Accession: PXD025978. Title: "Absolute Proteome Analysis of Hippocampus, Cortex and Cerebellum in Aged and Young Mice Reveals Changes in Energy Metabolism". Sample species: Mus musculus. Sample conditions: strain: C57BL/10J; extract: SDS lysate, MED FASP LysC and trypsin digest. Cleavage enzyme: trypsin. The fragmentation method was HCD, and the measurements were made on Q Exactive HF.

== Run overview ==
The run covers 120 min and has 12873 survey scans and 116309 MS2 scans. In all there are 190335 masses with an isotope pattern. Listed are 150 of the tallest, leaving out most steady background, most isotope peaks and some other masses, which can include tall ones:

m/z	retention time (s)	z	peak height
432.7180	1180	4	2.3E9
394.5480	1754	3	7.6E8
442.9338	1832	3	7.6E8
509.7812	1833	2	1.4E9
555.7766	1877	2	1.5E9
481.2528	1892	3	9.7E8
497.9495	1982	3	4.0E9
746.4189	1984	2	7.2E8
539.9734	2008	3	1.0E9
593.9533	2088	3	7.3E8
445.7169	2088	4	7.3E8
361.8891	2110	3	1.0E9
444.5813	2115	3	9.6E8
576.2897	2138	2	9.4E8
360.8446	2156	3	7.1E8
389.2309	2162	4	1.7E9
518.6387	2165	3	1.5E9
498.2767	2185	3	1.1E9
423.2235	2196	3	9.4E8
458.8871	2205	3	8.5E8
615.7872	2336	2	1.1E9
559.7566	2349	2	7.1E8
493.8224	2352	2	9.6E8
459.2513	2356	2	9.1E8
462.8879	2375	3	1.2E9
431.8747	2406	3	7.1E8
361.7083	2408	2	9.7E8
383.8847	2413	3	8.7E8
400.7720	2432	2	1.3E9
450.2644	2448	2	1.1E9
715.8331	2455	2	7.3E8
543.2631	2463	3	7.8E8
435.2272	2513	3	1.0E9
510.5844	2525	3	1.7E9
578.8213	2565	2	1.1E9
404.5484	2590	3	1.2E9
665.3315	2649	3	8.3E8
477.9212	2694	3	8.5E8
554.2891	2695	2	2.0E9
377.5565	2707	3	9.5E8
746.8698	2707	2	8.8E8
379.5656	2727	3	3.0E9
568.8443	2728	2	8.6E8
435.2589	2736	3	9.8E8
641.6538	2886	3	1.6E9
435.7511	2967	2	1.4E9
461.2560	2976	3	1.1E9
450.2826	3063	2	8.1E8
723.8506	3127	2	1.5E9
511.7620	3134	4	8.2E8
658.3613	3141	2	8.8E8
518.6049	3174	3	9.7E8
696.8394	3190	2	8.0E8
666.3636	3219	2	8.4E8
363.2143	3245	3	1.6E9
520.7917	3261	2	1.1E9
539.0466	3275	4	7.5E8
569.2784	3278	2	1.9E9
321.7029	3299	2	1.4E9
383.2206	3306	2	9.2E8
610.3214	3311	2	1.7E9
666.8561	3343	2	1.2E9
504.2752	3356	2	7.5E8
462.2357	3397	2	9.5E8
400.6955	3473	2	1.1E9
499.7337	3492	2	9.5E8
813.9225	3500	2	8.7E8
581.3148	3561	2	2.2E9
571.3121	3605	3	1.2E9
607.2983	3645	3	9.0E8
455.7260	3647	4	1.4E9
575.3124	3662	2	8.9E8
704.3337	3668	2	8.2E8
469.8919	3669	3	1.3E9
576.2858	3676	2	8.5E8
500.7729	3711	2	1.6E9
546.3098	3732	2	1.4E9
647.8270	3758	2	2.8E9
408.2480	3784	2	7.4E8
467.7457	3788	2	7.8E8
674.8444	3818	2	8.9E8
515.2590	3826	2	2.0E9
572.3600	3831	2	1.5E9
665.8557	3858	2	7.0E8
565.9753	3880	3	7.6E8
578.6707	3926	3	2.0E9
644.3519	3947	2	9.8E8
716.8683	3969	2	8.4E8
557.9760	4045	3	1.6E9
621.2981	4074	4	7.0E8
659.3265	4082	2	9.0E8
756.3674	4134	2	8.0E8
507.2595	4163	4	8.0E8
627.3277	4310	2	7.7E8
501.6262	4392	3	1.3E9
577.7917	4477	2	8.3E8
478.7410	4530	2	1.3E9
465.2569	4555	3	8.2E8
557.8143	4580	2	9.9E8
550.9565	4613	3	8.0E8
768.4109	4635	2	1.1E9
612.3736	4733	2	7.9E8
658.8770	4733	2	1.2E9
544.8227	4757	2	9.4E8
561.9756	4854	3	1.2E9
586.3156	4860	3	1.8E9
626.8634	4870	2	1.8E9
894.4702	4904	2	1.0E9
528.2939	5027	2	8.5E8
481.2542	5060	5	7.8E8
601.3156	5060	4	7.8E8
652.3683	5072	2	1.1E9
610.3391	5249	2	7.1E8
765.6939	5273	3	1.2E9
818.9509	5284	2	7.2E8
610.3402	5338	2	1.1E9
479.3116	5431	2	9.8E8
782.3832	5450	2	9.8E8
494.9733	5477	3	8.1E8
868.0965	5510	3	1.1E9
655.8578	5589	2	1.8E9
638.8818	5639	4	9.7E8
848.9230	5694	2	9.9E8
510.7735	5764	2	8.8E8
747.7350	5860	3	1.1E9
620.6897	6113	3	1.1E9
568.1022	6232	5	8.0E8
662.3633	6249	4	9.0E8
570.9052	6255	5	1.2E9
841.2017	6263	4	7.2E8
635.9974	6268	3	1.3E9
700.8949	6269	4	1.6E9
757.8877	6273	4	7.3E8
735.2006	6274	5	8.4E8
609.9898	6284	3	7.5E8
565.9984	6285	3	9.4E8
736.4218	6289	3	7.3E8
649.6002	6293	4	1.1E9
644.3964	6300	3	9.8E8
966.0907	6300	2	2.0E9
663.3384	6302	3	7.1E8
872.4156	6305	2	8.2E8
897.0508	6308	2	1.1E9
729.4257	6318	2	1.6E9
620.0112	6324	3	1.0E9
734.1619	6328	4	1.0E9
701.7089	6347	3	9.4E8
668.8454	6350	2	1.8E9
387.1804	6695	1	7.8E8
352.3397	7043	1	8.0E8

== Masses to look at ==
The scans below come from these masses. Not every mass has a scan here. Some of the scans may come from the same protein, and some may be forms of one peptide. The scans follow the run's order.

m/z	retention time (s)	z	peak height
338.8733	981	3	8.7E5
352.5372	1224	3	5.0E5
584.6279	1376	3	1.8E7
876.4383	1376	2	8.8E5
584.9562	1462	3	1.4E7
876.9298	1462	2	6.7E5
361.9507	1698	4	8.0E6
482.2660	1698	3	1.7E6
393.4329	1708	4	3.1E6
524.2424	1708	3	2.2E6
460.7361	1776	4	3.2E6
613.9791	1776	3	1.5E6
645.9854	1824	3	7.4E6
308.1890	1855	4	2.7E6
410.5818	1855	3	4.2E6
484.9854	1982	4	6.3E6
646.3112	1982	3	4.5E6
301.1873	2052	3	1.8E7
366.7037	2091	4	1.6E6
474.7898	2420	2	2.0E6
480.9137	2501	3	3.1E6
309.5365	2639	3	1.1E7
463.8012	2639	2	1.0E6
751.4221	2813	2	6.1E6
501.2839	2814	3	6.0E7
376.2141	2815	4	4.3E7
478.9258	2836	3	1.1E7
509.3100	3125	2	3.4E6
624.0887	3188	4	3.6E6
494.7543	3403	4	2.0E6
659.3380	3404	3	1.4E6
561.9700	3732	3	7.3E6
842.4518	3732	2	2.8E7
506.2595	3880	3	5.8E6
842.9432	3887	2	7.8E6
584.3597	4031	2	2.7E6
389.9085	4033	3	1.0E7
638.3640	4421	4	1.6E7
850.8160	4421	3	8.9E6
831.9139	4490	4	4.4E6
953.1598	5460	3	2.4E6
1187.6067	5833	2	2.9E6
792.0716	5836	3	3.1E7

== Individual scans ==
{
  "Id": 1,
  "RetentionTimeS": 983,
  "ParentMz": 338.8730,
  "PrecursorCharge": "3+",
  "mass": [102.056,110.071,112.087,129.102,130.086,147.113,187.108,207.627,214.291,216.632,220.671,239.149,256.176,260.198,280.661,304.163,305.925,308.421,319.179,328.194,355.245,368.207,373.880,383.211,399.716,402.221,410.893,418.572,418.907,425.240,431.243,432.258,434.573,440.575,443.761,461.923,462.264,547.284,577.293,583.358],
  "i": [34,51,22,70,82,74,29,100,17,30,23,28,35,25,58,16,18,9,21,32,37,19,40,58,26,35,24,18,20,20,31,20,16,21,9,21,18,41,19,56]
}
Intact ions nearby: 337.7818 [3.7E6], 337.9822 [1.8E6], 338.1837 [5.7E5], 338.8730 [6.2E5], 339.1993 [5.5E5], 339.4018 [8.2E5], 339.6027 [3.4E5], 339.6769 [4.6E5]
Labelled peaks: 102.056 = imm(E), 112.087 = imm(R-NH3), 129.102 = y1-H2O, 130.086 = y1-NH3, 147.113 = y1, 207.627 = y3-H2O²⁺, 216.632 = y3²⁺, 239.149 = b2-NH3, 256.176 = b2, 355.245 = b3, 432.258 = y3, 547.284 = y4, 583.358 = b5
Ranking:
1) VRVLDERK: 99%

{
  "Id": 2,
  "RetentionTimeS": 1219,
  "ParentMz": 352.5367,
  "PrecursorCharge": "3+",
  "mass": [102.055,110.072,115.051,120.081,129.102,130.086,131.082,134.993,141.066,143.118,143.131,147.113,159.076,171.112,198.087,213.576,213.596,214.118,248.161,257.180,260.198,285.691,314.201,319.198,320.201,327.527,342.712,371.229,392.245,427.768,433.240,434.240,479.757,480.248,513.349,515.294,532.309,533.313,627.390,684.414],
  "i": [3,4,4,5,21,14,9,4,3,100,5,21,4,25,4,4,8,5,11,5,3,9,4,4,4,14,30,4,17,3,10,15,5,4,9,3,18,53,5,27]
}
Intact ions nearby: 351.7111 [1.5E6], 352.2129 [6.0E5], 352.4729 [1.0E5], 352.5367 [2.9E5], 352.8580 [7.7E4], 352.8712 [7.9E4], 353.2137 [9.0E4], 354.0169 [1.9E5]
Labelled peaks: 115.051 = b2, 129.102 = y1-H2O, 130.086 = y1-NH3, 147.113 = y1, 214.118 = int(VGG), 257.180 = y4²⁺, 285.691 = y5²⁺, 314.201 = y6²⁺, 342.712 = y7²⁺, 392.245 = y8²⁺, 427.768 = y9²⁺, 513.349 = y4, 627.390 = y6, 684.414 = y7
Ranking:
1) GGSAVGGGPLRK: 99%

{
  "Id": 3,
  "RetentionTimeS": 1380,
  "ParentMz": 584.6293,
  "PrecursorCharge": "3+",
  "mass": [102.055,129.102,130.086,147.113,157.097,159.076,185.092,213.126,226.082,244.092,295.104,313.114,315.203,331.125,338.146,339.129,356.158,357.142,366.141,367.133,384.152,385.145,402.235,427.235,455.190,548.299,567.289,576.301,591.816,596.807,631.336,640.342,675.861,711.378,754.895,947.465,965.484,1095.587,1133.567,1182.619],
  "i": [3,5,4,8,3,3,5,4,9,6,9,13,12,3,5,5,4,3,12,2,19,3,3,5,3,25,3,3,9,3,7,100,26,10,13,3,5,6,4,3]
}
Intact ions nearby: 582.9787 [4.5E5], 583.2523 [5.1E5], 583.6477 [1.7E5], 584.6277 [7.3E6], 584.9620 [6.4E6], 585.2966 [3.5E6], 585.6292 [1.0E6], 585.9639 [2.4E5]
Labelled peaks: 102.055 = a1, 129.102 = y1-H2O, 130.086 = y1-NH3, 147.113 = y1, 157.097 = int(PS-CO), 159.076 = int(SA), 185.092 = int(PS), 226.082 = b2-H2O, 244.092 = b2, 313.114 = b3-H2O, 315.203 = y3, 331.125 = b3, 384.152 = b4-H2O, 402.235 = y4, 455.190 = b5-H2O, 548.299 = y11²⁺, 591.816 = y12²⁺, 631.336 = y13-H2O²⁺, 640.342 = y13²⁺, 675.861 = y14²⁺, 711.378 = y15²⁺, 754.895 = y16²⁺, 1095.587 = y11, 1182.619 = y12
Ranking:
1) ENSAAPSPGRPQSASPAK: 99%

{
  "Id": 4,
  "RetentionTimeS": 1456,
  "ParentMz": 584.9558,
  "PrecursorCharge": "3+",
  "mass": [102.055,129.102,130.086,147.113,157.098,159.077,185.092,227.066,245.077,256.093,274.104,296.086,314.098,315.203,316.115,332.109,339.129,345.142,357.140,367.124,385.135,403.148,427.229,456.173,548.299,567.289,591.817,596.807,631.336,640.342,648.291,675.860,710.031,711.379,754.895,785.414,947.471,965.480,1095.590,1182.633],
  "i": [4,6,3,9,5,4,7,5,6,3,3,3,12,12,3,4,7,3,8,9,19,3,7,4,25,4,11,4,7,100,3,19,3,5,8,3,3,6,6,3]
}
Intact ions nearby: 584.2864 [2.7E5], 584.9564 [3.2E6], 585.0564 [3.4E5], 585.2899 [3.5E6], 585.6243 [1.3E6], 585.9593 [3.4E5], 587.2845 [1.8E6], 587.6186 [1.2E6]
Relative to scan 3, the neutral mass is about 0.98 Da heavier. Shared peaks include that scan's y11, y11²⁺, y12, y12²⁺, y13²⁺, y14²⁺, y15²⁺ and y16²⁺. Moved by the same mass: that scan's b2 to 245.077, b3 to 332.109.
Labelled peaks: 102.055 = a1, 129.102 = y1-H2O, 130.086 = y1-NH3, 147.113 = y1, 157.098 = int(PS-CO), 159.077 = int(SA), 185.092 = int(PS), 227.066 = b2-H2O, 245.077 = b2, 256.093 = int(N(deam)SA-H2O), 274.104 = int(N(deam)SA), 314.098 = b3-H2O, 315.203 = y3, 332.109 = b3, 345.142 = int(N(deam)SAA), 385.135 = b4-H2O, 403.148 = b4, 456.173 = b5-H2O, 548.299 = y11²⁺, 591.817 = y12²⁺, 631.336 = y13-H2O²⁺, 640.342 = y13²⁺, 675.860 = y14²⁺, 711.379 = y15²⁺, 754.895 = y16²⁺, 785.414 = y8, 1095.590 = y11, 1182.633 = y12
Ranking:
1) EN(deam)SAAPSPGRPQSASPAK: 95%

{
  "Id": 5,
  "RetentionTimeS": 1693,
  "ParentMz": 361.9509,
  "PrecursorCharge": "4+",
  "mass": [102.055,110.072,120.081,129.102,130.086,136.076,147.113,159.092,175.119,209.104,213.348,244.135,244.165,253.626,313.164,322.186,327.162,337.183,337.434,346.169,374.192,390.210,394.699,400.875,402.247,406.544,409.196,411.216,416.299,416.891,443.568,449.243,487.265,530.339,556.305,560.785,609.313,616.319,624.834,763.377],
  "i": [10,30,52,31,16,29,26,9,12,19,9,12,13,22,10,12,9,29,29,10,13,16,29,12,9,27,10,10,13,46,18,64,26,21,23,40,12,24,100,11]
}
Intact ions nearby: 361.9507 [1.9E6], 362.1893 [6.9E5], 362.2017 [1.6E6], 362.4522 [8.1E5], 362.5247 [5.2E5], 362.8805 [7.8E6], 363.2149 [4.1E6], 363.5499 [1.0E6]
Labelled peaks: 110.072 = imm(H), 120.081 = imm(F), 129.102 = y1-H2O, 130.086 = y1-NH3, 136.076 = imm(Y), 147.113 = y1, 337.183 = y10⁴⁺, 337.434 = y10⁴⁺+i, 409.196 = int(HRD), 416.299 = y3, 416.891 = y9³⁺, 449.243 = y10³⁺, 530.339 = y4, 556.305 = y8²⁺, 616.319 = y9-NH3²⁺, 624.834 = y9²⁺
Ranking:
1) VPHRDFYNIRK: 95%

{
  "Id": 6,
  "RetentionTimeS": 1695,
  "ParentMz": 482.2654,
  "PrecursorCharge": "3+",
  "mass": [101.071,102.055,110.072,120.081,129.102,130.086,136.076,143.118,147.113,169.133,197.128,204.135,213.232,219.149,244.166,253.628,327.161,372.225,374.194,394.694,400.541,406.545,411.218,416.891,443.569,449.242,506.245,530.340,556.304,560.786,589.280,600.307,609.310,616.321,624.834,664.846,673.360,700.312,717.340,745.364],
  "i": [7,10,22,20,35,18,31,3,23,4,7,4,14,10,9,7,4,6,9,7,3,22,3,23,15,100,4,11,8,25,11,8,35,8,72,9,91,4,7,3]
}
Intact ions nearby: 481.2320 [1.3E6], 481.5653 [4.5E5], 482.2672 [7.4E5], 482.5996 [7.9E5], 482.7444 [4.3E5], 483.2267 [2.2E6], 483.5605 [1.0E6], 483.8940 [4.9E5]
The same neutral mass as scan 5, in a different charge state and at about the same time. Recurring here: that scan's y1, y4, y8²⁺, y9²⁺, y9³⁺ and y10³⁺.
Labelled peaks: 110.072 = imm(H), 120.081 = imm(F), 129.102 = y1-H2O, 130.086 = y1-NH3, 136.076 = imm(Y), 147.113 = y1, 169.133 = a2, 197.128 = b2, 416.891 = y9³⁺, 449.242 = y10³⁺, 506.245 = b8-H2O²⁺, 530.340 = y4, 556.304 = y8²⁺, 616.321 = y9-NH3²⁺, 624.834 = y9²⁺, 664.846 = y10-NH3²⁺, 673.360 = y10²⁺
Ranking:
1) VPHRDFYNIRK: 98%

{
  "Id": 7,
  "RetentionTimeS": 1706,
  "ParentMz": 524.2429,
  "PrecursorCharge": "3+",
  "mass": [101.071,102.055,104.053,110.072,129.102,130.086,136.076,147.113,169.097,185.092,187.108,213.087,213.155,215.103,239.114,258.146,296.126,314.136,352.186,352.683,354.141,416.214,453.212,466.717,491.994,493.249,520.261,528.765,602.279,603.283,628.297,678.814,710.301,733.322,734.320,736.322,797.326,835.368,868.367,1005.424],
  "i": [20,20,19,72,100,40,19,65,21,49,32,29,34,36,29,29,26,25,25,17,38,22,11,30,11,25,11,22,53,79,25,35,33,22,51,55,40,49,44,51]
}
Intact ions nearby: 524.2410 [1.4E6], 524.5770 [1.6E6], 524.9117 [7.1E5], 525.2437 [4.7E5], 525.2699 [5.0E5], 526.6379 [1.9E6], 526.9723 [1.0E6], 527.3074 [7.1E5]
Labelled peaks: 101.071 = imm(Q), 104.053 = imm(M), 110.072 = imm(H), 129.102 = y1-H2O, 130.086 = y1-NH3, 147.113 = y1, 187.108 = a2, 215.103 = b2, 239.114 = int(TH), 258.146 = y2-NH3, 352.186 = b6²⁺, 354.141 = int(DTH), 453.212 = b4, 520.261 = y4, 628.297 = y11²⁺, 678.814 = y12²⁺, 710.301 = y6, 736.322 = y13²⁺, 797.326 = y7, 868.367 = y8, 1005.424 = y9
Ranking:
1) VDTHIHASSCMNQK: 99%

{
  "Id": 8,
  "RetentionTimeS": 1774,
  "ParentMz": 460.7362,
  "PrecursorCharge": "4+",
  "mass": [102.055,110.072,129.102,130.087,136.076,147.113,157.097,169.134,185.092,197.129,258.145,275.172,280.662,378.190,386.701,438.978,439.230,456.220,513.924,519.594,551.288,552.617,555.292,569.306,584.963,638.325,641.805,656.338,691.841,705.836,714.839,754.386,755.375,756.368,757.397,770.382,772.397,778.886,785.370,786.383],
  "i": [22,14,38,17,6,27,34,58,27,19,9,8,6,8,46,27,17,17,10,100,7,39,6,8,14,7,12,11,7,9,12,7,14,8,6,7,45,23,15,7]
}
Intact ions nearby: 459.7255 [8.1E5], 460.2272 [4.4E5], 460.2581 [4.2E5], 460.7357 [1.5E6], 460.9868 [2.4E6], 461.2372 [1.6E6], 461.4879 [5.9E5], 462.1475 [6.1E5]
Labelled peaks: 102.055 = imm(E), 129.102 = y1-H2O, 130.087 = y1-NH3, 147.113 = y1, 157.097 = a2, 169.134 = int(PV-CO), 185.092 = b2, 197.129 = int(PV), 258.145 = y2-NH3, 275.172 = y2, 280.662 = y4²⁺, 378.190 = y6-NH3²⁺, 386.701 = y6²⁺, 438.978 = y15⁴⁺, 439.230 = y15⁴⁺+i, 456.220 = int(PRSD), 519.594 = y13³⁺, 552.617 = y14³⁺, 569.306 = int(PRSDI), 584.963 = y15³⁺, 656.338 = int(PRSDIS), 754.386 = y6-H2O, 755.375 = y6-NH3, 770.382 = y13-NH3²⁺, 772.397 = y6, 778.886 = y13²⁺
Ranking:
1) SPVPRSDISEPDREQK: 99%

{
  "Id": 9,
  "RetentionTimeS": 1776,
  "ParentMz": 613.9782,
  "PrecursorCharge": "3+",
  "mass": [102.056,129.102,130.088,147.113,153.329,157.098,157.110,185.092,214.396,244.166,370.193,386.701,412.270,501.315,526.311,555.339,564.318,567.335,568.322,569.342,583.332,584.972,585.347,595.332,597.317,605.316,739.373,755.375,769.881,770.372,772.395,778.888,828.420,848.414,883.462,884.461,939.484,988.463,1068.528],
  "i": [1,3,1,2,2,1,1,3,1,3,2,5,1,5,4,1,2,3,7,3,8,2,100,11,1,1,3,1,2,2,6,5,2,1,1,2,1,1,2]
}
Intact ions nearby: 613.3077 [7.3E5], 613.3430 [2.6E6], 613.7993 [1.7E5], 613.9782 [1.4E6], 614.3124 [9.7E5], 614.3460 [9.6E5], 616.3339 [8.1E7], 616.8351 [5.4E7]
Same neutral mass as scan 8, at another charge and at about the same time. Recurring here: that scan's b2, y1, y6, y6²⁺ and y13²⁺.
Labelled peaks: 102.056 = imm(E), 129.102 = y1-H2O, 130.088 = y1-NH3, 147.113 = y1, 157.098 = a2, 185.092 = b2, 370.193 = b7²⁺, 386.701 = y6²⁺, 739.373 = b7, 755.375 = y6-NH3, 769.881 = y13-H2O²⁺, 770.372 = y13-NH3²⁺, 772.395 = y6, 778.888 = y13²⁺, 828.420 = y14²⁺, 939.484 = b9, 988.463 = y8, 1068.528 = b10
Ranking:
1) SPVPRSDISEPDREQK: 90%

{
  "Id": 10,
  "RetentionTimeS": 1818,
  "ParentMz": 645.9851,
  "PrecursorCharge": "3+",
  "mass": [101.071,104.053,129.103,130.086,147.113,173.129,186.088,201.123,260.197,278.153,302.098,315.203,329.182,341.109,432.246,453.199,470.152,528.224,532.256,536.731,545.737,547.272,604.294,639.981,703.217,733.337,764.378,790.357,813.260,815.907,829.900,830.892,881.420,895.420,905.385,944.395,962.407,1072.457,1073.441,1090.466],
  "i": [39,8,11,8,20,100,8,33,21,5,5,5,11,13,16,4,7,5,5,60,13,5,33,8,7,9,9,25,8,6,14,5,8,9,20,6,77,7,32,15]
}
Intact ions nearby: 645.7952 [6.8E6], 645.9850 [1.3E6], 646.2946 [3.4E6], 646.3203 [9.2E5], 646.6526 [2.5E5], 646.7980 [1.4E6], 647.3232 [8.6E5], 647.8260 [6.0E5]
Labelled peaks: 104.053 = imm(M), 129.103 = y1-H2O, 130.086 = y1-NH3, 147.113 = y1, 278.153 = y2, 639.981 = parent-H2O³⁺, 764.378 = b15²⁺, 790.357 = y8-H2O, 829.900 = b16²⁺, 895.420 = b17²⁺
Ranking:
1) ENRTSTPVRSPGGSTMMK: 60%
Probably mixed in: SIQGDGEGDGDLK (2+, m/z 645.79): 201.123 = b2, 260.197 = y2, 329.182 = b3, 432.246 = y4, 547.272 = y5, 604.294 = y6, 733.337 = y7, 905.385 = y9, 962.407 = y10, 1090.466 = y11

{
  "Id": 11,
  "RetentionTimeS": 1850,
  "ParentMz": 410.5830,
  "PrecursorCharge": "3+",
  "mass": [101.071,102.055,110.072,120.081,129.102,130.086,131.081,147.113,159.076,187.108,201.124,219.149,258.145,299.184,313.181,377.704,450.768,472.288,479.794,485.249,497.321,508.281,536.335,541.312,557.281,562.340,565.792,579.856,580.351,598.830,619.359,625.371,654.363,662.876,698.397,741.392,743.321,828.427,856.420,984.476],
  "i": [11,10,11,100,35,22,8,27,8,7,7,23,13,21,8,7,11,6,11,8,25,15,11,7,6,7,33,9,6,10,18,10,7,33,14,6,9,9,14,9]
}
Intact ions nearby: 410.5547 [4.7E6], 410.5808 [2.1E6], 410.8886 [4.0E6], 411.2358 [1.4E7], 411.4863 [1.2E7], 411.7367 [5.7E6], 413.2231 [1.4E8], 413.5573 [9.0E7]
Labelled peaks: 102.055 = imm(E), 129.102 = y1-H2O, 130.086 = y1-NH3, 131.081 = a2, 147.113 = y1, 159.076 = b2, 479.794 = y8²⁺, 536.335 = y9²⁺, 579.856 = y10²⁺
Ranking:
1) ASLISEGRRLK: 90%

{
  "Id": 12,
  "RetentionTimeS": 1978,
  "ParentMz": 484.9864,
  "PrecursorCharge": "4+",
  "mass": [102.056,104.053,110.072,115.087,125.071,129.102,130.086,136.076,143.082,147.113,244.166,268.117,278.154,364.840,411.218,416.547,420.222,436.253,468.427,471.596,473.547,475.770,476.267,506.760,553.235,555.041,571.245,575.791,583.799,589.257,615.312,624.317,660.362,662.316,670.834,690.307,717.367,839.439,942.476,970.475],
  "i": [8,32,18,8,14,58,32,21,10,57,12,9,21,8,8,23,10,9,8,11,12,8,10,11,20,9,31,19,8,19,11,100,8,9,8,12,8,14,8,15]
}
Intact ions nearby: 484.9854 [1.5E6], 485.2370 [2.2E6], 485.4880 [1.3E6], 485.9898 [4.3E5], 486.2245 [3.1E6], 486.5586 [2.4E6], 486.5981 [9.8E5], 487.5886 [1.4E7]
Labelled peaks: 102.056 = a1, 104.053 = imm(M), 129.102 = y1-H2O, 130.086 = y1-NH3, 147.113 = y1, 278.154 = y2, 416.547 = y12³⁺, 571.245 = b5-H2O, 575.791 = y11²⁺, 589.257 = b5, 615.312 = y12-H2O²⁺, 624.317 = y12²⁺, 662.316 = b13-NH3²⁺, 670.834 = b13²⁺, 690.307 = b6
Ranking:
1) EN(deam)RTSTPVRSPGGSTMMK: 85%

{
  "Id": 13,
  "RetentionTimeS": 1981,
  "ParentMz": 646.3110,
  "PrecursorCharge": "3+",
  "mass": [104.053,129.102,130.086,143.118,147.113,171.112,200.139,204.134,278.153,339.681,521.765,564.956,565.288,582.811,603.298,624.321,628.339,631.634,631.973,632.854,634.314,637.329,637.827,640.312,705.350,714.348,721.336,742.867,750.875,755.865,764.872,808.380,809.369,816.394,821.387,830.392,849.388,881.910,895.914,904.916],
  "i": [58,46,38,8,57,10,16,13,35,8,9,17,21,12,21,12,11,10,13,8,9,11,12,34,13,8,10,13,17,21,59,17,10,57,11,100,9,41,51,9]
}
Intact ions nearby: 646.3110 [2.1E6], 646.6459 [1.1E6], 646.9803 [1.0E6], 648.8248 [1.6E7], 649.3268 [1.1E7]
The same neutral mass as scan 12, in a different charge state and at about the same time. Shared peaks include that scan's y1, y2 and y12²⁺.
Labelled peaks: 104.053 = imm(M), 129.102 = y1-H2O, 130.086 = y1-NH3, 147.113 = y1, 278.153 = y2, 521.765 = b9²⁺, 564.956 = y16³⁺, 565.288 = b10²⁺, 603.298 = y17³⁺, 624.321 = y12²⁺, 640.312 = parent-H2O³⁺, 705.350 = b14-H2O²⁺, 714.348 = b14²⁺, 755.865 = b15-H2O²⁺, 764.872 = b15²⁺, 821.387 = b16-H2O²⁺, 830.392 = b16²⁺, 895.914 = b17²⁺
Ranking:
1) EN(deam)RTSTPVRSPGGSTMMK: 80%

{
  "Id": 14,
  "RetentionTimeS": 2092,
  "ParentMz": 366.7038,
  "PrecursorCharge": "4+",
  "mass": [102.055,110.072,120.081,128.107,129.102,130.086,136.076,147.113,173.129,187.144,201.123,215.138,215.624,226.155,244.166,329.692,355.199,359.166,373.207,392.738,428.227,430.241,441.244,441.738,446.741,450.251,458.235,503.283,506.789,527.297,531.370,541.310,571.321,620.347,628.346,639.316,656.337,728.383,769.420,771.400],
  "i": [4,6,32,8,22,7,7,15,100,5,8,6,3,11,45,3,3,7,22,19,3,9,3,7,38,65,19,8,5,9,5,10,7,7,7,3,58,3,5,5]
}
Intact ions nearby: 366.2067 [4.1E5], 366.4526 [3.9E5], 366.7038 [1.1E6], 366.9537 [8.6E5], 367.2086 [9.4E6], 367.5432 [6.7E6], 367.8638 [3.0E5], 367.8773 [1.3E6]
Labelled peaks: 120.081 = imm(F), 329.692 = y6²⁺, 359.166 = b3, 373.207 = y7²⁺, 430.241 = a4, 446.741 = y8²⁺, 458.235 = b4, 503.283 = y9²⁺, 571.321 = b5, 728.383 = y7-NH3
Ranking:
1) DRSVLFSNRAAAR selected as M+1: 90%

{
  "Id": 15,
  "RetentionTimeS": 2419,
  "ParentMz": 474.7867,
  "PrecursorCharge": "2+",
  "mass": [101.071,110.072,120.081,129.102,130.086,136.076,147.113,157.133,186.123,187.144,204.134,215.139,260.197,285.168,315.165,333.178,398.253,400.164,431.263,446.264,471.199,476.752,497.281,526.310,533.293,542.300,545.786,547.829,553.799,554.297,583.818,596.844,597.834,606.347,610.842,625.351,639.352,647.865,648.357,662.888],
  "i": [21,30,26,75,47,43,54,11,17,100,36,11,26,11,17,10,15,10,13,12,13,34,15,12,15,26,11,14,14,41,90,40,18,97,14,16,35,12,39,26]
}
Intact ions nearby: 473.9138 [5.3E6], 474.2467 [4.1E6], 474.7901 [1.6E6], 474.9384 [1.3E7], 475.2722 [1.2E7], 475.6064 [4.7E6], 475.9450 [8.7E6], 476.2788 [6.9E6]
Labelled peaks: 101.071 = imm(Q), 129.102 = y1-H2O, 130.086 = y1-NH3, 136.076 = imm(Y), 147.113 = y1, 260.197 = y2, 285.168 = b2, 398.253 = b3, 526.310 = b4
Ranking:
1) RQLQYLK: 95%
Probably mixed in: HFDADGNGYIEGK (3+, m/z 474.88): 204.134 = y2, 333.178 = y3, 400.164 = b3, 446.264 = y4, 471.199 = b4

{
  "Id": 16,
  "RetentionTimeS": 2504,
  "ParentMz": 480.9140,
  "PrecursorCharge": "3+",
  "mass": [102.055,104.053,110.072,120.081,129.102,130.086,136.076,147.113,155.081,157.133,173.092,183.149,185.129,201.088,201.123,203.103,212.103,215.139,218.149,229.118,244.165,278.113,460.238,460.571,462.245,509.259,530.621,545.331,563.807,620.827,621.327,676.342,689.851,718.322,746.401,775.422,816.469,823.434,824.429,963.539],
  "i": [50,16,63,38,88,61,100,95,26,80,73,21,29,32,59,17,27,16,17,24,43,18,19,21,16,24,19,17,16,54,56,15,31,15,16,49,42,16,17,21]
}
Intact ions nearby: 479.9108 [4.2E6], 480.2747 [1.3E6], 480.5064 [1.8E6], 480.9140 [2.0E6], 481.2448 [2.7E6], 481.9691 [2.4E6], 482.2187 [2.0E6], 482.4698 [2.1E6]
Labelled peaks: 102.055 = imm(E), 120.081 = imm(F), 129.102 = y1-H2O, 130.086 = y1-NH3, 136.076 = imm(Y), 147.113 = y1, 173.092 = a2, 201.088 = b2, 278.113 = int(GGY), 563.807 = y9²⁺, 620.827 = y11²⁺, 621.327 = y11²⁺+i, 676.342 = y12-H2O²⁺, 816.469 = y7, 963.539 = y8
Ranking:
1) AEGGYFGQIRNTK: 90%

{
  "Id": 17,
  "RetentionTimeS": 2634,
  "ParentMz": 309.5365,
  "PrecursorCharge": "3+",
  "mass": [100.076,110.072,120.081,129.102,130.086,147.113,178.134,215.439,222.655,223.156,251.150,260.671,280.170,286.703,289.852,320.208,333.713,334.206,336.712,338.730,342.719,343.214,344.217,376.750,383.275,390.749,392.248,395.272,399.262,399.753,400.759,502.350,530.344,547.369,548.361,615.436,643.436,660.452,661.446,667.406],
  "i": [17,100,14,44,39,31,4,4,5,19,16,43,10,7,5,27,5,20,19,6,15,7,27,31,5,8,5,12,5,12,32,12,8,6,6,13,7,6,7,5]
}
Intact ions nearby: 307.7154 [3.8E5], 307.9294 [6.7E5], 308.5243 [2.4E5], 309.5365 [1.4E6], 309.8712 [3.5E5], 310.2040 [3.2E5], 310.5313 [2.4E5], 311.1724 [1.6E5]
Labelled peaks: 110.072 = imm(H), 120.081 = imm(F), 129.102 = y1-H2O, 130.086 = y1-NH3, 147.113 = y1, 223.156 = a2, 251.150 = b2, 260.671 = b4²⁺, 334.206 = b5²⁺, 338.730 = y5²⁺, 383.275 = int(LLR), 390.749 = b6²⁺, 395.272 = y6²⁺, 530.344 = int(LLRF), 667.406 = b5
Ranking:
1) HLLRFIK: 99%

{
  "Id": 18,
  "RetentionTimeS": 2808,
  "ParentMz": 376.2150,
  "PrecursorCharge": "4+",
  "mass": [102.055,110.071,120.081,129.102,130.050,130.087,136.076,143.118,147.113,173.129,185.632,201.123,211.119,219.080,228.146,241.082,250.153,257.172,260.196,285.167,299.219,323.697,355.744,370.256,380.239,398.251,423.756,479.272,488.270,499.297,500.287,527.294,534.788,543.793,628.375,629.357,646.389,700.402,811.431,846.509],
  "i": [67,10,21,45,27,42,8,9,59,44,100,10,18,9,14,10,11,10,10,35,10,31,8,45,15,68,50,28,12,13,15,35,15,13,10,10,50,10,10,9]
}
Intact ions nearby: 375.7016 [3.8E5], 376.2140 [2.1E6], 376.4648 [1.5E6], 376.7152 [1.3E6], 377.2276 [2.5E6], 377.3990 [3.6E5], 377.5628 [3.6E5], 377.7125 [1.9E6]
Labelled peaks: 102.055 = imm(E), 129.102 = y1-H2O, 130.087 = y1-NH3, 147.113 = y1, 173.129 = int(SI-CO), 201.123 = int(SI), 211.119 = b2-NH3, 228.146 = b2, 257.172 = a3, 285.167 = b3, 323.697 = y5²⁺, 370.256 = a4, 380.239 = y6²⁺, 398.251 = b4, 423.756 = y7²⁺, 479.272 = y8-H2O²⁺, 499.297 = a5, 500.287 = int(TRLE), 527.294 = b5, 543.793 = y9-H2O²⁺, 628.375 = y5-H2O, 629.357 = y5-NH3, 646.389 = y5, 846.509 = y7
Ranking:
1) ARGLEESITRLEK: 99%

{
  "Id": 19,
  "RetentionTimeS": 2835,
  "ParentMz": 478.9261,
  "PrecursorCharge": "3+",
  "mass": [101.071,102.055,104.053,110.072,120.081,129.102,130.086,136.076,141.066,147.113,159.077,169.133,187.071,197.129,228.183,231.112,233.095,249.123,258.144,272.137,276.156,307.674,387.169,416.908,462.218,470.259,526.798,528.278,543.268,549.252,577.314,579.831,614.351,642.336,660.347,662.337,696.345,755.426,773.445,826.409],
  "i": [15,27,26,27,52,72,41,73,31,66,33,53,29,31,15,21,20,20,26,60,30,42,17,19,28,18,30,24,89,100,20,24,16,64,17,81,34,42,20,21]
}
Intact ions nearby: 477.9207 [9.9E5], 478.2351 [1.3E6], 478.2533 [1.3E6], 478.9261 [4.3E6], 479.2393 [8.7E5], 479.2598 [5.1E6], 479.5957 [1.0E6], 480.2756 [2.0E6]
Labelled peaks: 101.071 = imm(Q), 102.055 = a1, 120.081 = imm(F), 129.102 = y1-H2O, 130.086 = y1-NH3, 147.113 = y1, 159.077 = int(GE-CO), 187.071 = int(GE), 249.123 = a2, 258.144 = y2-H2O, 272.137 = b4-H2O²⁺, 276.156 = y2, 387.169 = b3-H2O, 462.218 = y4, 543.268 = b4-H2O, 549.252 = y5, 579.831 = y10²⁺, 642.336 = b5-H2O, 660.347 = b5, 662.337 = y6, 755.426 = b6-H2O
Ranking:
1) EFQRVIISGEEK: 99%

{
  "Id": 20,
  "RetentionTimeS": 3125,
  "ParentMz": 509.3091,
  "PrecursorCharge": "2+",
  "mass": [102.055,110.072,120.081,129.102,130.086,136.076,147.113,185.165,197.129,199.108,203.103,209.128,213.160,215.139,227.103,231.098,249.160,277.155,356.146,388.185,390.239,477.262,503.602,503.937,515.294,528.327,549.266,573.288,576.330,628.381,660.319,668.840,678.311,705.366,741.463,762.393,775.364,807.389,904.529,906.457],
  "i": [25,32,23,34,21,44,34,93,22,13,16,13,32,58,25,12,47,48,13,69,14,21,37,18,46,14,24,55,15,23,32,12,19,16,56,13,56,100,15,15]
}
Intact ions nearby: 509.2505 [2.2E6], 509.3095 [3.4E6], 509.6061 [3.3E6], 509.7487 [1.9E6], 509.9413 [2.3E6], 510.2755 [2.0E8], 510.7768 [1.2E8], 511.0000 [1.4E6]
Labelled peaks: 129.102 = y1-H2O, 130.086 = y1-NH3, 136.076 = imm(Y), 147.113 = y1, 249.160 = a2, 277.155 = b2, 390.239 = b3, 515.294 = y4, 628.381 = y5, 741.463 = y6, 904.529 = y7
Ranking:
1) IYLLPDRK: 99%
Probably mixed in: IVFSPEEAK (2+, m/z 510.28): 213.160 = b2, 573.288 = y5, 660.319 = y6, 807.389 = y7, 906.457 = y8

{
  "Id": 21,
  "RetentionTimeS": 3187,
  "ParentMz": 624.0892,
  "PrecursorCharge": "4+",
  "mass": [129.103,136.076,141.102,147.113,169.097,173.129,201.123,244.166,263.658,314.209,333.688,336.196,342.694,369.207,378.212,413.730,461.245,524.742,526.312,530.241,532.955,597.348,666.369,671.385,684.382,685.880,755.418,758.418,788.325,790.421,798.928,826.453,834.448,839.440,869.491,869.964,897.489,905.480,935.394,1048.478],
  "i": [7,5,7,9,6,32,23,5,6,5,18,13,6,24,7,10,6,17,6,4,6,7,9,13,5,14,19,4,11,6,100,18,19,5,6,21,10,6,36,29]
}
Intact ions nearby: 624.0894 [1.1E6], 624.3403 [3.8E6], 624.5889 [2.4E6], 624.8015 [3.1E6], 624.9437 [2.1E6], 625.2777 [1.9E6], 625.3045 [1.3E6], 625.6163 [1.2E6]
Labelled peaks: 141.102 = int(AP-CO), 169.097 = int(AP), 263.658 = b5²⁺, 333.688 = b7-H2O²⁺, 336.196 = y6²⁺, 342.694 = b7²⁺, 369.207 = b8-H2O²⁺, 378.212 = b8²⁺, 413.730 = b9²⁺, 461.245 = y4, 526.312 = b5, 532.955 = y16³⁺, 597.348 = b6, 666.369 = b7-H2O, 671.385 = y6, 684.382 = b7, 685.880 = y14²⁺, 755.418 = b8, 758.418 = y7, 790.421 = y16-NH3²⁺, 798.928 = y16²⁺, 826.453 = b9, 834.448 = y17²⁺, 869.491 = a10, 869.964 = y18²⁺, 897.489 = b10, 905.480 = y19²⁺
Ranking:
1) RAGLQASAAAPEARSGLGASPLQSAR: 90%
Probably mixed in: SIIFEEHMDK (2+, m/z 624.80): 147.113 = y1, 201.123 = b2, 314.209 = b3, 530.241 = y4, 788.325 = y6, 935.394 = y7, 1048.478 = y8

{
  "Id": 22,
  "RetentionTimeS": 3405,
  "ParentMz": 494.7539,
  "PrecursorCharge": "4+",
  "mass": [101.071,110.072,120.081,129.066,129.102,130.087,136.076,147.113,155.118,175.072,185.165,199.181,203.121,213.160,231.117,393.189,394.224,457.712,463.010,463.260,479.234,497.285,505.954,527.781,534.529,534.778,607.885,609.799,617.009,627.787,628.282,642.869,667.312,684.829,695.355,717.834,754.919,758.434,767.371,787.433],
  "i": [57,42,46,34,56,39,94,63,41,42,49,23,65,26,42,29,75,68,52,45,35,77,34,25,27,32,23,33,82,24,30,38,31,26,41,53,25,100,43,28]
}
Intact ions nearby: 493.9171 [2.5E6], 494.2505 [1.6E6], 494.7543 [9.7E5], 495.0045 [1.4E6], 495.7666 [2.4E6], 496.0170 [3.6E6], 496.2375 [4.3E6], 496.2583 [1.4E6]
Labelled peaks: 110.072 = imm(H), 129.102 = y1-H2O, 130.087 = y1-NH3, 136.076 = imm(Y), 147.113 = y1, 203.121 = a2, 231.117 = b2, 609.799 = y10²⁺, 667.312 = y11²⁺, 717.834 = y12²⁺, 767.371 = y13²⁺
Ranking:
1) VMVIVTDGESHDNYRLK: 90%

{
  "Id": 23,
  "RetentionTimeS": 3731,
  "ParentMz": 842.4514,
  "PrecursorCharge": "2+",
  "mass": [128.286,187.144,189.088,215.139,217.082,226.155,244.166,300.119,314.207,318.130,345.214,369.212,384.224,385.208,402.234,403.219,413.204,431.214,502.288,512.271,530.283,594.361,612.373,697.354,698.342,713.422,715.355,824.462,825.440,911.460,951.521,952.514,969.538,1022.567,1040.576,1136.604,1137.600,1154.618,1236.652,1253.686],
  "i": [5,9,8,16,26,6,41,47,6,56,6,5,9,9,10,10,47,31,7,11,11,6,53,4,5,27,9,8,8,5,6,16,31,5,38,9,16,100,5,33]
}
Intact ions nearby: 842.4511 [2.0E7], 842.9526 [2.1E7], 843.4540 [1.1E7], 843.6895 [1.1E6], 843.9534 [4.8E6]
Labelled peaks: 187.144 = int(TL-CO), 189.088 = a2, 215.139 = int(TL), 217.082 = b2, 226.155 = y2-H2O, 244.166 = y2, 300.119 = b3-H2O, 314.207 = int(TLV), 318.130 = b3, 345.214 = y3, 369.212 = int(TPLG), 384.224 = y4-H2O, 385.208 = y4-NH3, 402.234 = y4, 403.219 = a4, 413.204 = b4-H2O, 431.214 = b4, 502.288 = a5, 512.271 = b5-H2O, 530.283 = b5, 594.361 = y6-H2O, 612.373 = y6, 697.354 = b7-H2O, 698.342 = b7-NH3, 713.422 = y7, 951.521 = y9-H2O, 952.514 = y9-NH3, 969.538 = y9, 1022.567 = y10-H2O, 1040.576 = y10, 1136.604 = y11-H2O, 1137.600 = y11-NH3, 1154.618 = y11, 1236.652 = y12-NH3, 1253.686 = y12
Ranking:
1) SETLVNAQQTPLGTPK: 99%

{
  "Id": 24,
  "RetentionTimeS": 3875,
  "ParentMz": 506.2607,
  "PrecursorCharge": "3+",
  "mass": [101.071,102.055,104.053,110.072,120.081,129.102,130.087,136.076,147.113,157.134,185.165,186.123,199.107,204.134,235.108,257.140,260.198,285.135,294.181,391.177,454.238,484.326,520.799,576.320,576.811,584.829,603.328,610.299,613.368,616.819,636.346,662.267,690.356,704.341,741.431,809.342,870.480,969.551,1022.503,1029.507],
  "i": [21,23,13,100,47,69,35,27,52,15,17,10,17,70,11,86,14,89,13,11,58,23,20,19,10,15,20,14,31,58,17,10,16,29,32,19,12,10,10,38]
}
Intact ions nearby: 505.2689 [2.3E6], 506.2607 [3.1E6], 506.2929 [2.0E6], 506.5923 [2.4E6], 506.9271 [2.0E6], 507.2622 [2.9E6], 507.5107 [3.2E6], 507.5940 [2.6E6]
Labelled peaks: 104.053 = imm(M), 110.072 = imm(H), 120.081 = imm(F), 129.102 = y1-H2O, 130.087 = y1-NH3, 147.113 = y1, 186.123 = y2-H2O, 204.134 = y2, 257.140 = a2, 285.135 = b2, 454.238 = y8²⁺, 610.299 = b5, 616.819 = y11²⁺, 690.356 = y12²⁺, 1022.503 = y9
Ranking:
1) HFPLDLRTSMDGK: 99%
Probably mixed in: RLTLEQLQAVEARAPQAK (4+, m/z 506.29): 484.326 = b4, 613.368 = b5, 741.431 = b6, 870.480 = y8, 969.551 = y9

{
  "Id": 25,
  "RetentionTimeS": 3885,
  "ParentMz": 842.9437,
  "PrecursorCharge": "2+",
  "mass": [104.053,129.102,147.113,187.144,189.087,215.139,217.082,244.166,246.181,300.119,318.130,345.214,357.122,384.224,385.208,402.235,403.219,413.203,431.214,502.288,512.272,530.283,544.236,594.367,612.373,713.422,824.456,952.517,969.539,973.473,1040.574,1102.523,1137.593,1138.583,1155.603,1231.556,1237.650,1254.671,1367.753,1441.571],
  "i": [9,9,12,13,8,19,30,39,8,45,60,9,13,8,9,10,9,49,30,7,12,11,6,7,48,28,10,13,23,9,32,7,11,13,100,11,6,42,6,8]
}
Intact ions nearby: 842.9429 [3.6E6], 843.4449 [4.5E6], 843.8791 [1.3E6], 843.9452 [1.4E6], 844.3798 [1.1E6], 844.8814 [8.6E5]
Relative to scan 23, the neutral mass is about 0.98 Da heavier. Recurring here: that scan's b5, y2, y3, y4, y6, y7, y9 and y10. Moved by the same mass: that scan's y11 to 1155.603, y12 to 1254.671.
Labelled peaks: 129.102 = y1-H2O, 147.113 = y1, 187.144 = int(TL-CO), 189.087 = a2, 215.139 = int(TL), 217.082 = b2, 244.166 = y2, 300.119 = b3-H2O, 318.130 = b3, 345.214 = y3, 384.224 = y4-H2O, 385.208 = y4-NH3, 402.235 = y4, 403.219 = a4, 413.203 = b4-H2O, 431.214 = b4, 502.288 = a5, 512.272 = b5-H2O, 530.283 = b5, 594.367 = y6-H2O, 612.373 = y6, 713.422 = y7, 824.456 = y8-NH3, 952.517 = y9-NH3, 969.539 = y9, 1040.574 = y10, 1137.593 = y11-H2O, 1138.583 = y11-NH3, 1155.603 = y11, 1237.650 = y12-NH3, 1254.671 = y12, 1367.753 = y13
Ranking:
1) SETLVN(deam)AQQTPLGTPK: 99%

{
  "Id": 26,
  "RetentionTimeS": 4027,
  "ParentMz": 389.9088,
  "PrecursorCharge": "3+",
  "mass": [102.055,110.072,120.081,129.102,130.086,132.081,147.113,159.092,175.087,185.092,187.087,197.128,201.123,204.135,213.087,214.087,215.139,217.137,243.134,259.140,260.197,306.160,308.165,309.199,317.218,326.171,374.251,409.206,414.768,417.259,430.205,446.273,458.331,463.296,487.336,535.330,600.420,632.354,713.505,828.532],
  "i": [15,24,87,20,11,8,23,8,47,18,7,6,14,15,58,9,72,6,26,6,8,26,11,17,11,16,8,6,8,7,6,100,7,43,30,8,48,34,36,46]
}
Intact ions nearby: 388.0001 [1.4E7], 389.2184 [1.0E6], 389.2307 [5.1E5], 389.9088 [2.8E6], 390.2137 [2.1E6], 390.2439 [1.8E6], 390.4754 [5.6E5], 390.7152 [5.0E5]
Labelled peaks: 102.055 = imm(E), 129.102 = y1-H2O, 130.086 = y1-NH3, 147.113 = y1, 201.123 = y2-NH3, 215.139 = a2, 243.134 = b2, 309.199 = y8³⁺, 326.171 = int(PDI), 374.251 = y3, 414.768 = y7²⁺, 463.296 = y8²⁺, 487.336 = y4, 600.420 = y5, 713.505 = y6, 828.532 = y7
Ranking:
1) LEPDILLRAK: 99%

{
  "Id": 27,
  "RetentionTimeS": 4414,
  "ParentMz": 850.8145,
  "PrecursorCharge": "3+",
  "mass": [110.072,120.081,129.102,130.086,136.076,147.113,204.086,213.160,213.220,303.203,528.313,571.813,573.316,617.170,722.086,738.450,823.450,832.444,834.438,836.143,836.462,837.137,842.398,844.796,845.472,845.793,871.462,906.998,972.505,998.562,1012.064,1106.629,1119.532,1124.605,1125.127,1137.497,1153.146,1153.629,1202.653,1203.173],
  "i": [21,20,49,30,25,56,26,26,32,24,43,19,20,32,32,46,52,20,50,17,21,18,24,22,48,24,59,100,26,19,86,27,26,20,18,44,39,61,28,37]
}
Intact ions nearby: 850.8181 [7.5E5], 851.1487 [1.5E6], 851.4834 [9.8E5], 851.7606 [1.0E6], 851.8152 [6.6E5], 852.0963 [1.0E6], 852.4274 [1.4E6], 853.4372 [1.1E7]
Labelled peaks: 129.102 = y1-H2O, 130.086 = y1-NH3, 147.113 = y1, 303.203 = y3, 528.313 = y5, 738.450 = y7, 836.462 = y8-NH3, 844.796 = parent-H2O³⁺, 906.998 = b17²⁺, 1012.064 = b19²⁺, 1106.629 = y10, 1124.605 = b21²⁺, 1153.146 = b22²⁺, 1202.653 = b23²⁺
Ranking:
1) VTGETRVLSSTTVLPRDPLPQGVK: 90%

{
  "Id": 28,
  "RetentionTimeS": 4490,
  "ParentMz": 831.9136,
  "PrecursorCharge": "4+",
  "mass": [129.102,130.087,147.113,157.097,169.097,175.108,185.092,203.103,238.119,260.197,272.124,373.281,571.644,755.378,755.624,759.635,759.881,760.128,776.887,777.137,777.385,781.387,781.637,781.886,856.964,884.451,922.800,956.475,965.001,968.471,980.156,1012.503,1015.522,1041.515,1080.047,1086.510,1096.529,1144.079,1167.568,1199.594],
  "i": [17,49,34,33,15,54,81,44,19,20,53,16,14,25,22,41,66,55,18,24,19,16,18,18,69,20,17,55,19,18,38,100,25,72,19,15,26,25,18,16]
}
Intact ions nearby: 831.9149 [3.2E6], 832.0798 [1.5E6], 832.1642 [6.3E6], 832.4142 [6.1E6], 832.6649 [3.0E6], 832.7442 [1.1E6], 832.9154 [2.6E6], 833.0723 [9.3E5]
Labelled peaks: 129.102 = y1-H2O, 130.087 = y1-NH3, 147.113 = y1, 169.097 = int(PA), 175.108 = a2, 185.092 = b2-H2O, 203.103 = b2, 260.197 = y2, 272.124 = b3-H2O, 373.281 = y3, 571.644 = y15³⁺, 781.387 = y29⁴⁺, 781.637 = y29⁴⁺+i, 781.886 = y29⁴⁺+2i, 856.964 = y15²⁺, 884.451 = y24³⁺, 922.800 = y25³⁺, 956.475 = y26³⁺, 965.001 = y17²⁺, 980.156 = y27³⁺, 1012.503 = y28³⁺, 1015.522 = y18²⁺, 1041.515 = y29³⁺, 1080.047 = y19²⁺, 1144.079 = y20²⁺
Ranking:
1) TTSPATDAGHVQETSEPSLQALESRQDDILK: 90%

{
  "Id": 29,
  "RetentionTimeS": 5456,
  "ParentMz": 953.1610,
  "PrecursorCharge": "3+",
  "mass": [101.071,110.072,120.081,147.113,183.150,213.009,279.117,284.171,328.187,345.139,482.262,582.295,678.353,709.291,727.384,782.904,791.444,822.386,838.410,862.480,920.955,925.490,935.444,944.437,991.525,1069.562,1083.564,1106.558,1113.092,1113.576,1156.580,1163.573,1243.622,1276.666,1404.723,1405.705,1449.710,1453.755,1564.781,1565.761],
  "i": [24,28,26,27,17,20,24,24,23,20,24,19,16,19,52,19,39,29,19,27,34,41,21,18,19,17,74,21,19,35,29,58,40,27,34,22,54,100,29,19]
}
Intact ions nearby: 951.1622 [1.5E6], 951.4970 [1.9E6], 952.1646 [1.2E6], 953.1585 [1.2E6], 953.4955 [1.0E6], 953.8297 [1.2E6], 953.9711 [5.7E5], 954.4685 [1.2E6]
Labelled peaks: 101.071 = imm(Q), 110.072 = imm(H), 147.113 = y1, 284.171 = y2, 582.295 = b12²⁺, 678.353 = b7, 727.384 = y13²⁺, 782.904 = y14-NH3²⁺, 791.444 = b8, 862.480 = b9, 991.525 = b10, 1069.562 = y9, 1106.558 = b11, 1156.580 = y10, 1163.573 = b12, 1243.622 = y11, 1276.666 = b13, 1404.723 = b14, 1453.755 = y13, 1564.781 = y14-NH3
Ranking:
1) VVHAVDGIAEN(deam)GIQPLSSSEVDELIHK: 98%

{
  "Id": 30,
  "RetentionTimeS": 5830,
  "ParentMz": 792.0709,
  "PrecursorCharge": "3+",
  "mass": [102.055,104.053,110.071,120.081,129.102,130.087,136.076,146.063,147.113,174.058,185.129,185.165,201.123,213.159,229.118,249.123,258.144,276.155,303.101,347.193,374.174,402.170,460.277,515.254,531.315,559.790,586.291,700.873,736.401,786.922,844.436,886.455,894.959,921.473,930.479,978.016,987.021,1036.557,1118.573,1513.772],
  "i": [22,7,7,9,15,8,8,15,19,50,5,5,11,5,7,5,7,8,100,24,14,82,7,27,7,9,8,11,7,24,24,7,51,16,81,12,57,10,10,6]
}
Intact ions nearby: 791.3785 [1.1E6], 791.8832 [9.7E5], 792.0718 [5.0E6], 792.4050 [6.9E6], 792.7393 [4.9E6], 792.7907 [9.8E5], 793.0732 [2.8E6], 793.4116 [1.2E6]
Labelled peaks: 102.055 = imm(E), 104.053 = imm(M), 129.102 = y1-H2O, 130.087 = y1-NH3, 146.063 = a1, 147.113 = y1, 174.058 = b1, 185.129 = int(LA), 185.165 = int(VL-CO), 201.123 = int(EV-CO), 213.159 = int(VL), 229.118 = int(EV), 258.144 = y2-H2O, 276.155 = y2, 303.101 = b2, 347.193 = y3, 374.174 = a3, 402.170 = b3, 460.277 = y4, 515.254 = b4, 531.315 = y5, 586.291 = b5, 700.873 = y12²⁺, 736.401 = y13²⁺, 786.922 = y14²⁺, 844.436 = y15²⁺, 894.959 = y16²⁺, 921.473 = y17-H2O²⁺, 930.479 = y17²⁺, 978.016 = y18-H2O²⁺, 987.021 = y18²⁺, 1036.557 = y19²⁺
Ranking:
1) (ac)-MEVLATDTASQQERLQAIAEK: 99%

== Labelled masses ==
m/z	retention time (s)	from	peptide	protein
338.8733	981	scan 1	VRVLDERK	Epdr1
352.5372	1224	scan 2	GGSAVGGGPLRK	Syt3
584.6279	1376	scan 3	ENSAAPSPGRPQSASPAK	Palm
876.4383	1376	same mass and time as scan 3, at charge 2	ENSAAPSPGRPQSASPAK	Palm
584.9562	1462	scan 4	EN(deam)SAAPSPGRPQSASPAK	Palm
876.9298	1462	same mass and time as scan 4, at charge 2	EN(deam)SAAPSPGRPQSASPAK	Palm
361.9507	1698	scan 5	VPHRDFYNIRK	Ampd2
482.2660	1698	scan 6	VPHRDFYNIRK	Ampd2
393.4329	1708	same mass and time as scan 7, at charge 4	VDTHIHASSCMNQK	Ampd2
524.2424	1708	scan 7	VDTHIHASSCMNQK	Ampd2
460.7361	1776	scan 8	SPVPRSDISEPDREQK	Thoc2
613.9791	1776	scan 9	SPVPRSDISEPDREQK	Thoc2
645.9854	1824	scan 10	ENRTSTPVRSPGGSTMMK (uncertain)	Palm, if the peptide is right
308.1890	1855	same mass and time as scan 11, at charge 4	ASLISEGRRLK	Syt3
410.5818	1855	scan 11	ASLISEGRRLK	Syt3
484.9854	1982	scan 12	EN(deam)RTSTPVRSPGGSTMMK	Palm
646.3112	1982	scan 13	EN(deam)RTSTPVRSPGGSTMMK (uncertain)	Palm, if the peptide is right
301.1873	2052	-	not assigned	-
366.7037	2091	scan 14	DRSVLFSNRAAAR selected as M+1	Ttc1
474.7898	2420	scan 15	RQLQYLK	Palm
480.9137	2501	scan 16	AEGGYFGQIRNTK	Thoc2
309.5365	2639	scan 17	HLLRFIK	Ampd2 (or a close relative)
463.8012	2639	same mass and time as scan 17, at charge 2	HLLRFIK	Ampd2 (or a close relative)
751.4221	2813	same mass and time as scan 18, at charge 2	ARGLEESITRLEK	Palm
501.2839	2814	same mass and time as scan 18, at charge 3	ARGLEESITRLEK	Palm
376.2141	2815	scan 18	ARGLEESITRLEK	Palm
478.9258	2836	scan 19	EFQRVIISGEEK	Ampd2
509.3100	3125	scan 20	IYLLPDRK	Syt3 (or a close relative)
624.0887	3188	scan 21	RAGLQASAAAPEARSGLGASPLQSAR	Ampd2
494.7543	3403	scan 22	VMVIVTDGESHDNYRLK	Itga1
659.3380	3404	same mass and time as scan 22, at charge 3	VMVIVTDGESHDNYRLK	Itga1
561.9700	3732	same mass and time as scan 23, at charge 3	SETLVNAQQTPLGTPK	Palm
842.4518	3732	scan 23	SETLVNAQQTPLGTPK	Palm
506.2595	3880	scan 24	HFPLDLRTSMDGK	Ampd2
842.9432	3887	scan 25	SETLVN(deam)AQQTPLGTPK	Palm
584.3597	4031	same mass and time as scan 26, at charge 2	LEPDILLRAK	Ampd2
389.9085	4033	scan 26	LEPDILLRAK	Ampd2
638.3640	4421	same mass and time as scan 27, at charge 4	VTGETRVLSSTTVLPRDPLPQGVK	Palm
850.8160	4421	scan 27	VTGETRVLSSTTVLPRDPLPQGVK	Palm
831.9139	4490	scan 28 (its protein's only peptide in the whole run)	TTSPATDAGHVQETSEPSLQALESRQDDILK	Aimp2 (rests on one peptide)
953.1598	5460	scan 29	VVHAVDGIAEN(deam)GIQPLSSSEVDELIHK	Palm
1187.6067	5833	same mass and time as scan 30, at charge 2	(ac)-MEVLATDTASQQERLQAIAEK	Palm
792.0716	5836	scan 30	(ac)-MEVLATDTASQQERLQAIAEK	Palm

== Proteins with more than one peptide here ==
- Scans 2, 11 and 20: 3 peptides of Synaptotagmin-3 (Syt3, O35681). These scans cover residues 88-99, 338-345 and 470-480 of its 587 residues. 1 of the peptides could also come from a close relative.
- Scans 3, 4, 12, 15, 18, 23, 25, 27, 29 and 30: 8 peptides of Paralemmin-1 (Palm, Q9Z0P4). These scans cover residues 1-21, 40-46, 81-93, 110-127, 132-165, 180-203 and 211-237 of its 383 residues. Scans 10 and 13 may belong here too.
- Scans 5, 6, 7, 17, 19, 21, 24 and 26: 7 peptides of AMP deaminase 2 (Ampd2, Q9DBT5). These scans cover residues 19-44, 55-67, 118-127, 164-175 and 350-381 of its 824 residues. 1 of the peptides could also come from a close relative.
- Scans 8, 9 and 16: 2 peptides of THO complex subunit 2 (Thoc2, B1AZI6). These scans cover residues 711-723 and 1393-1408 of its 1594 residues.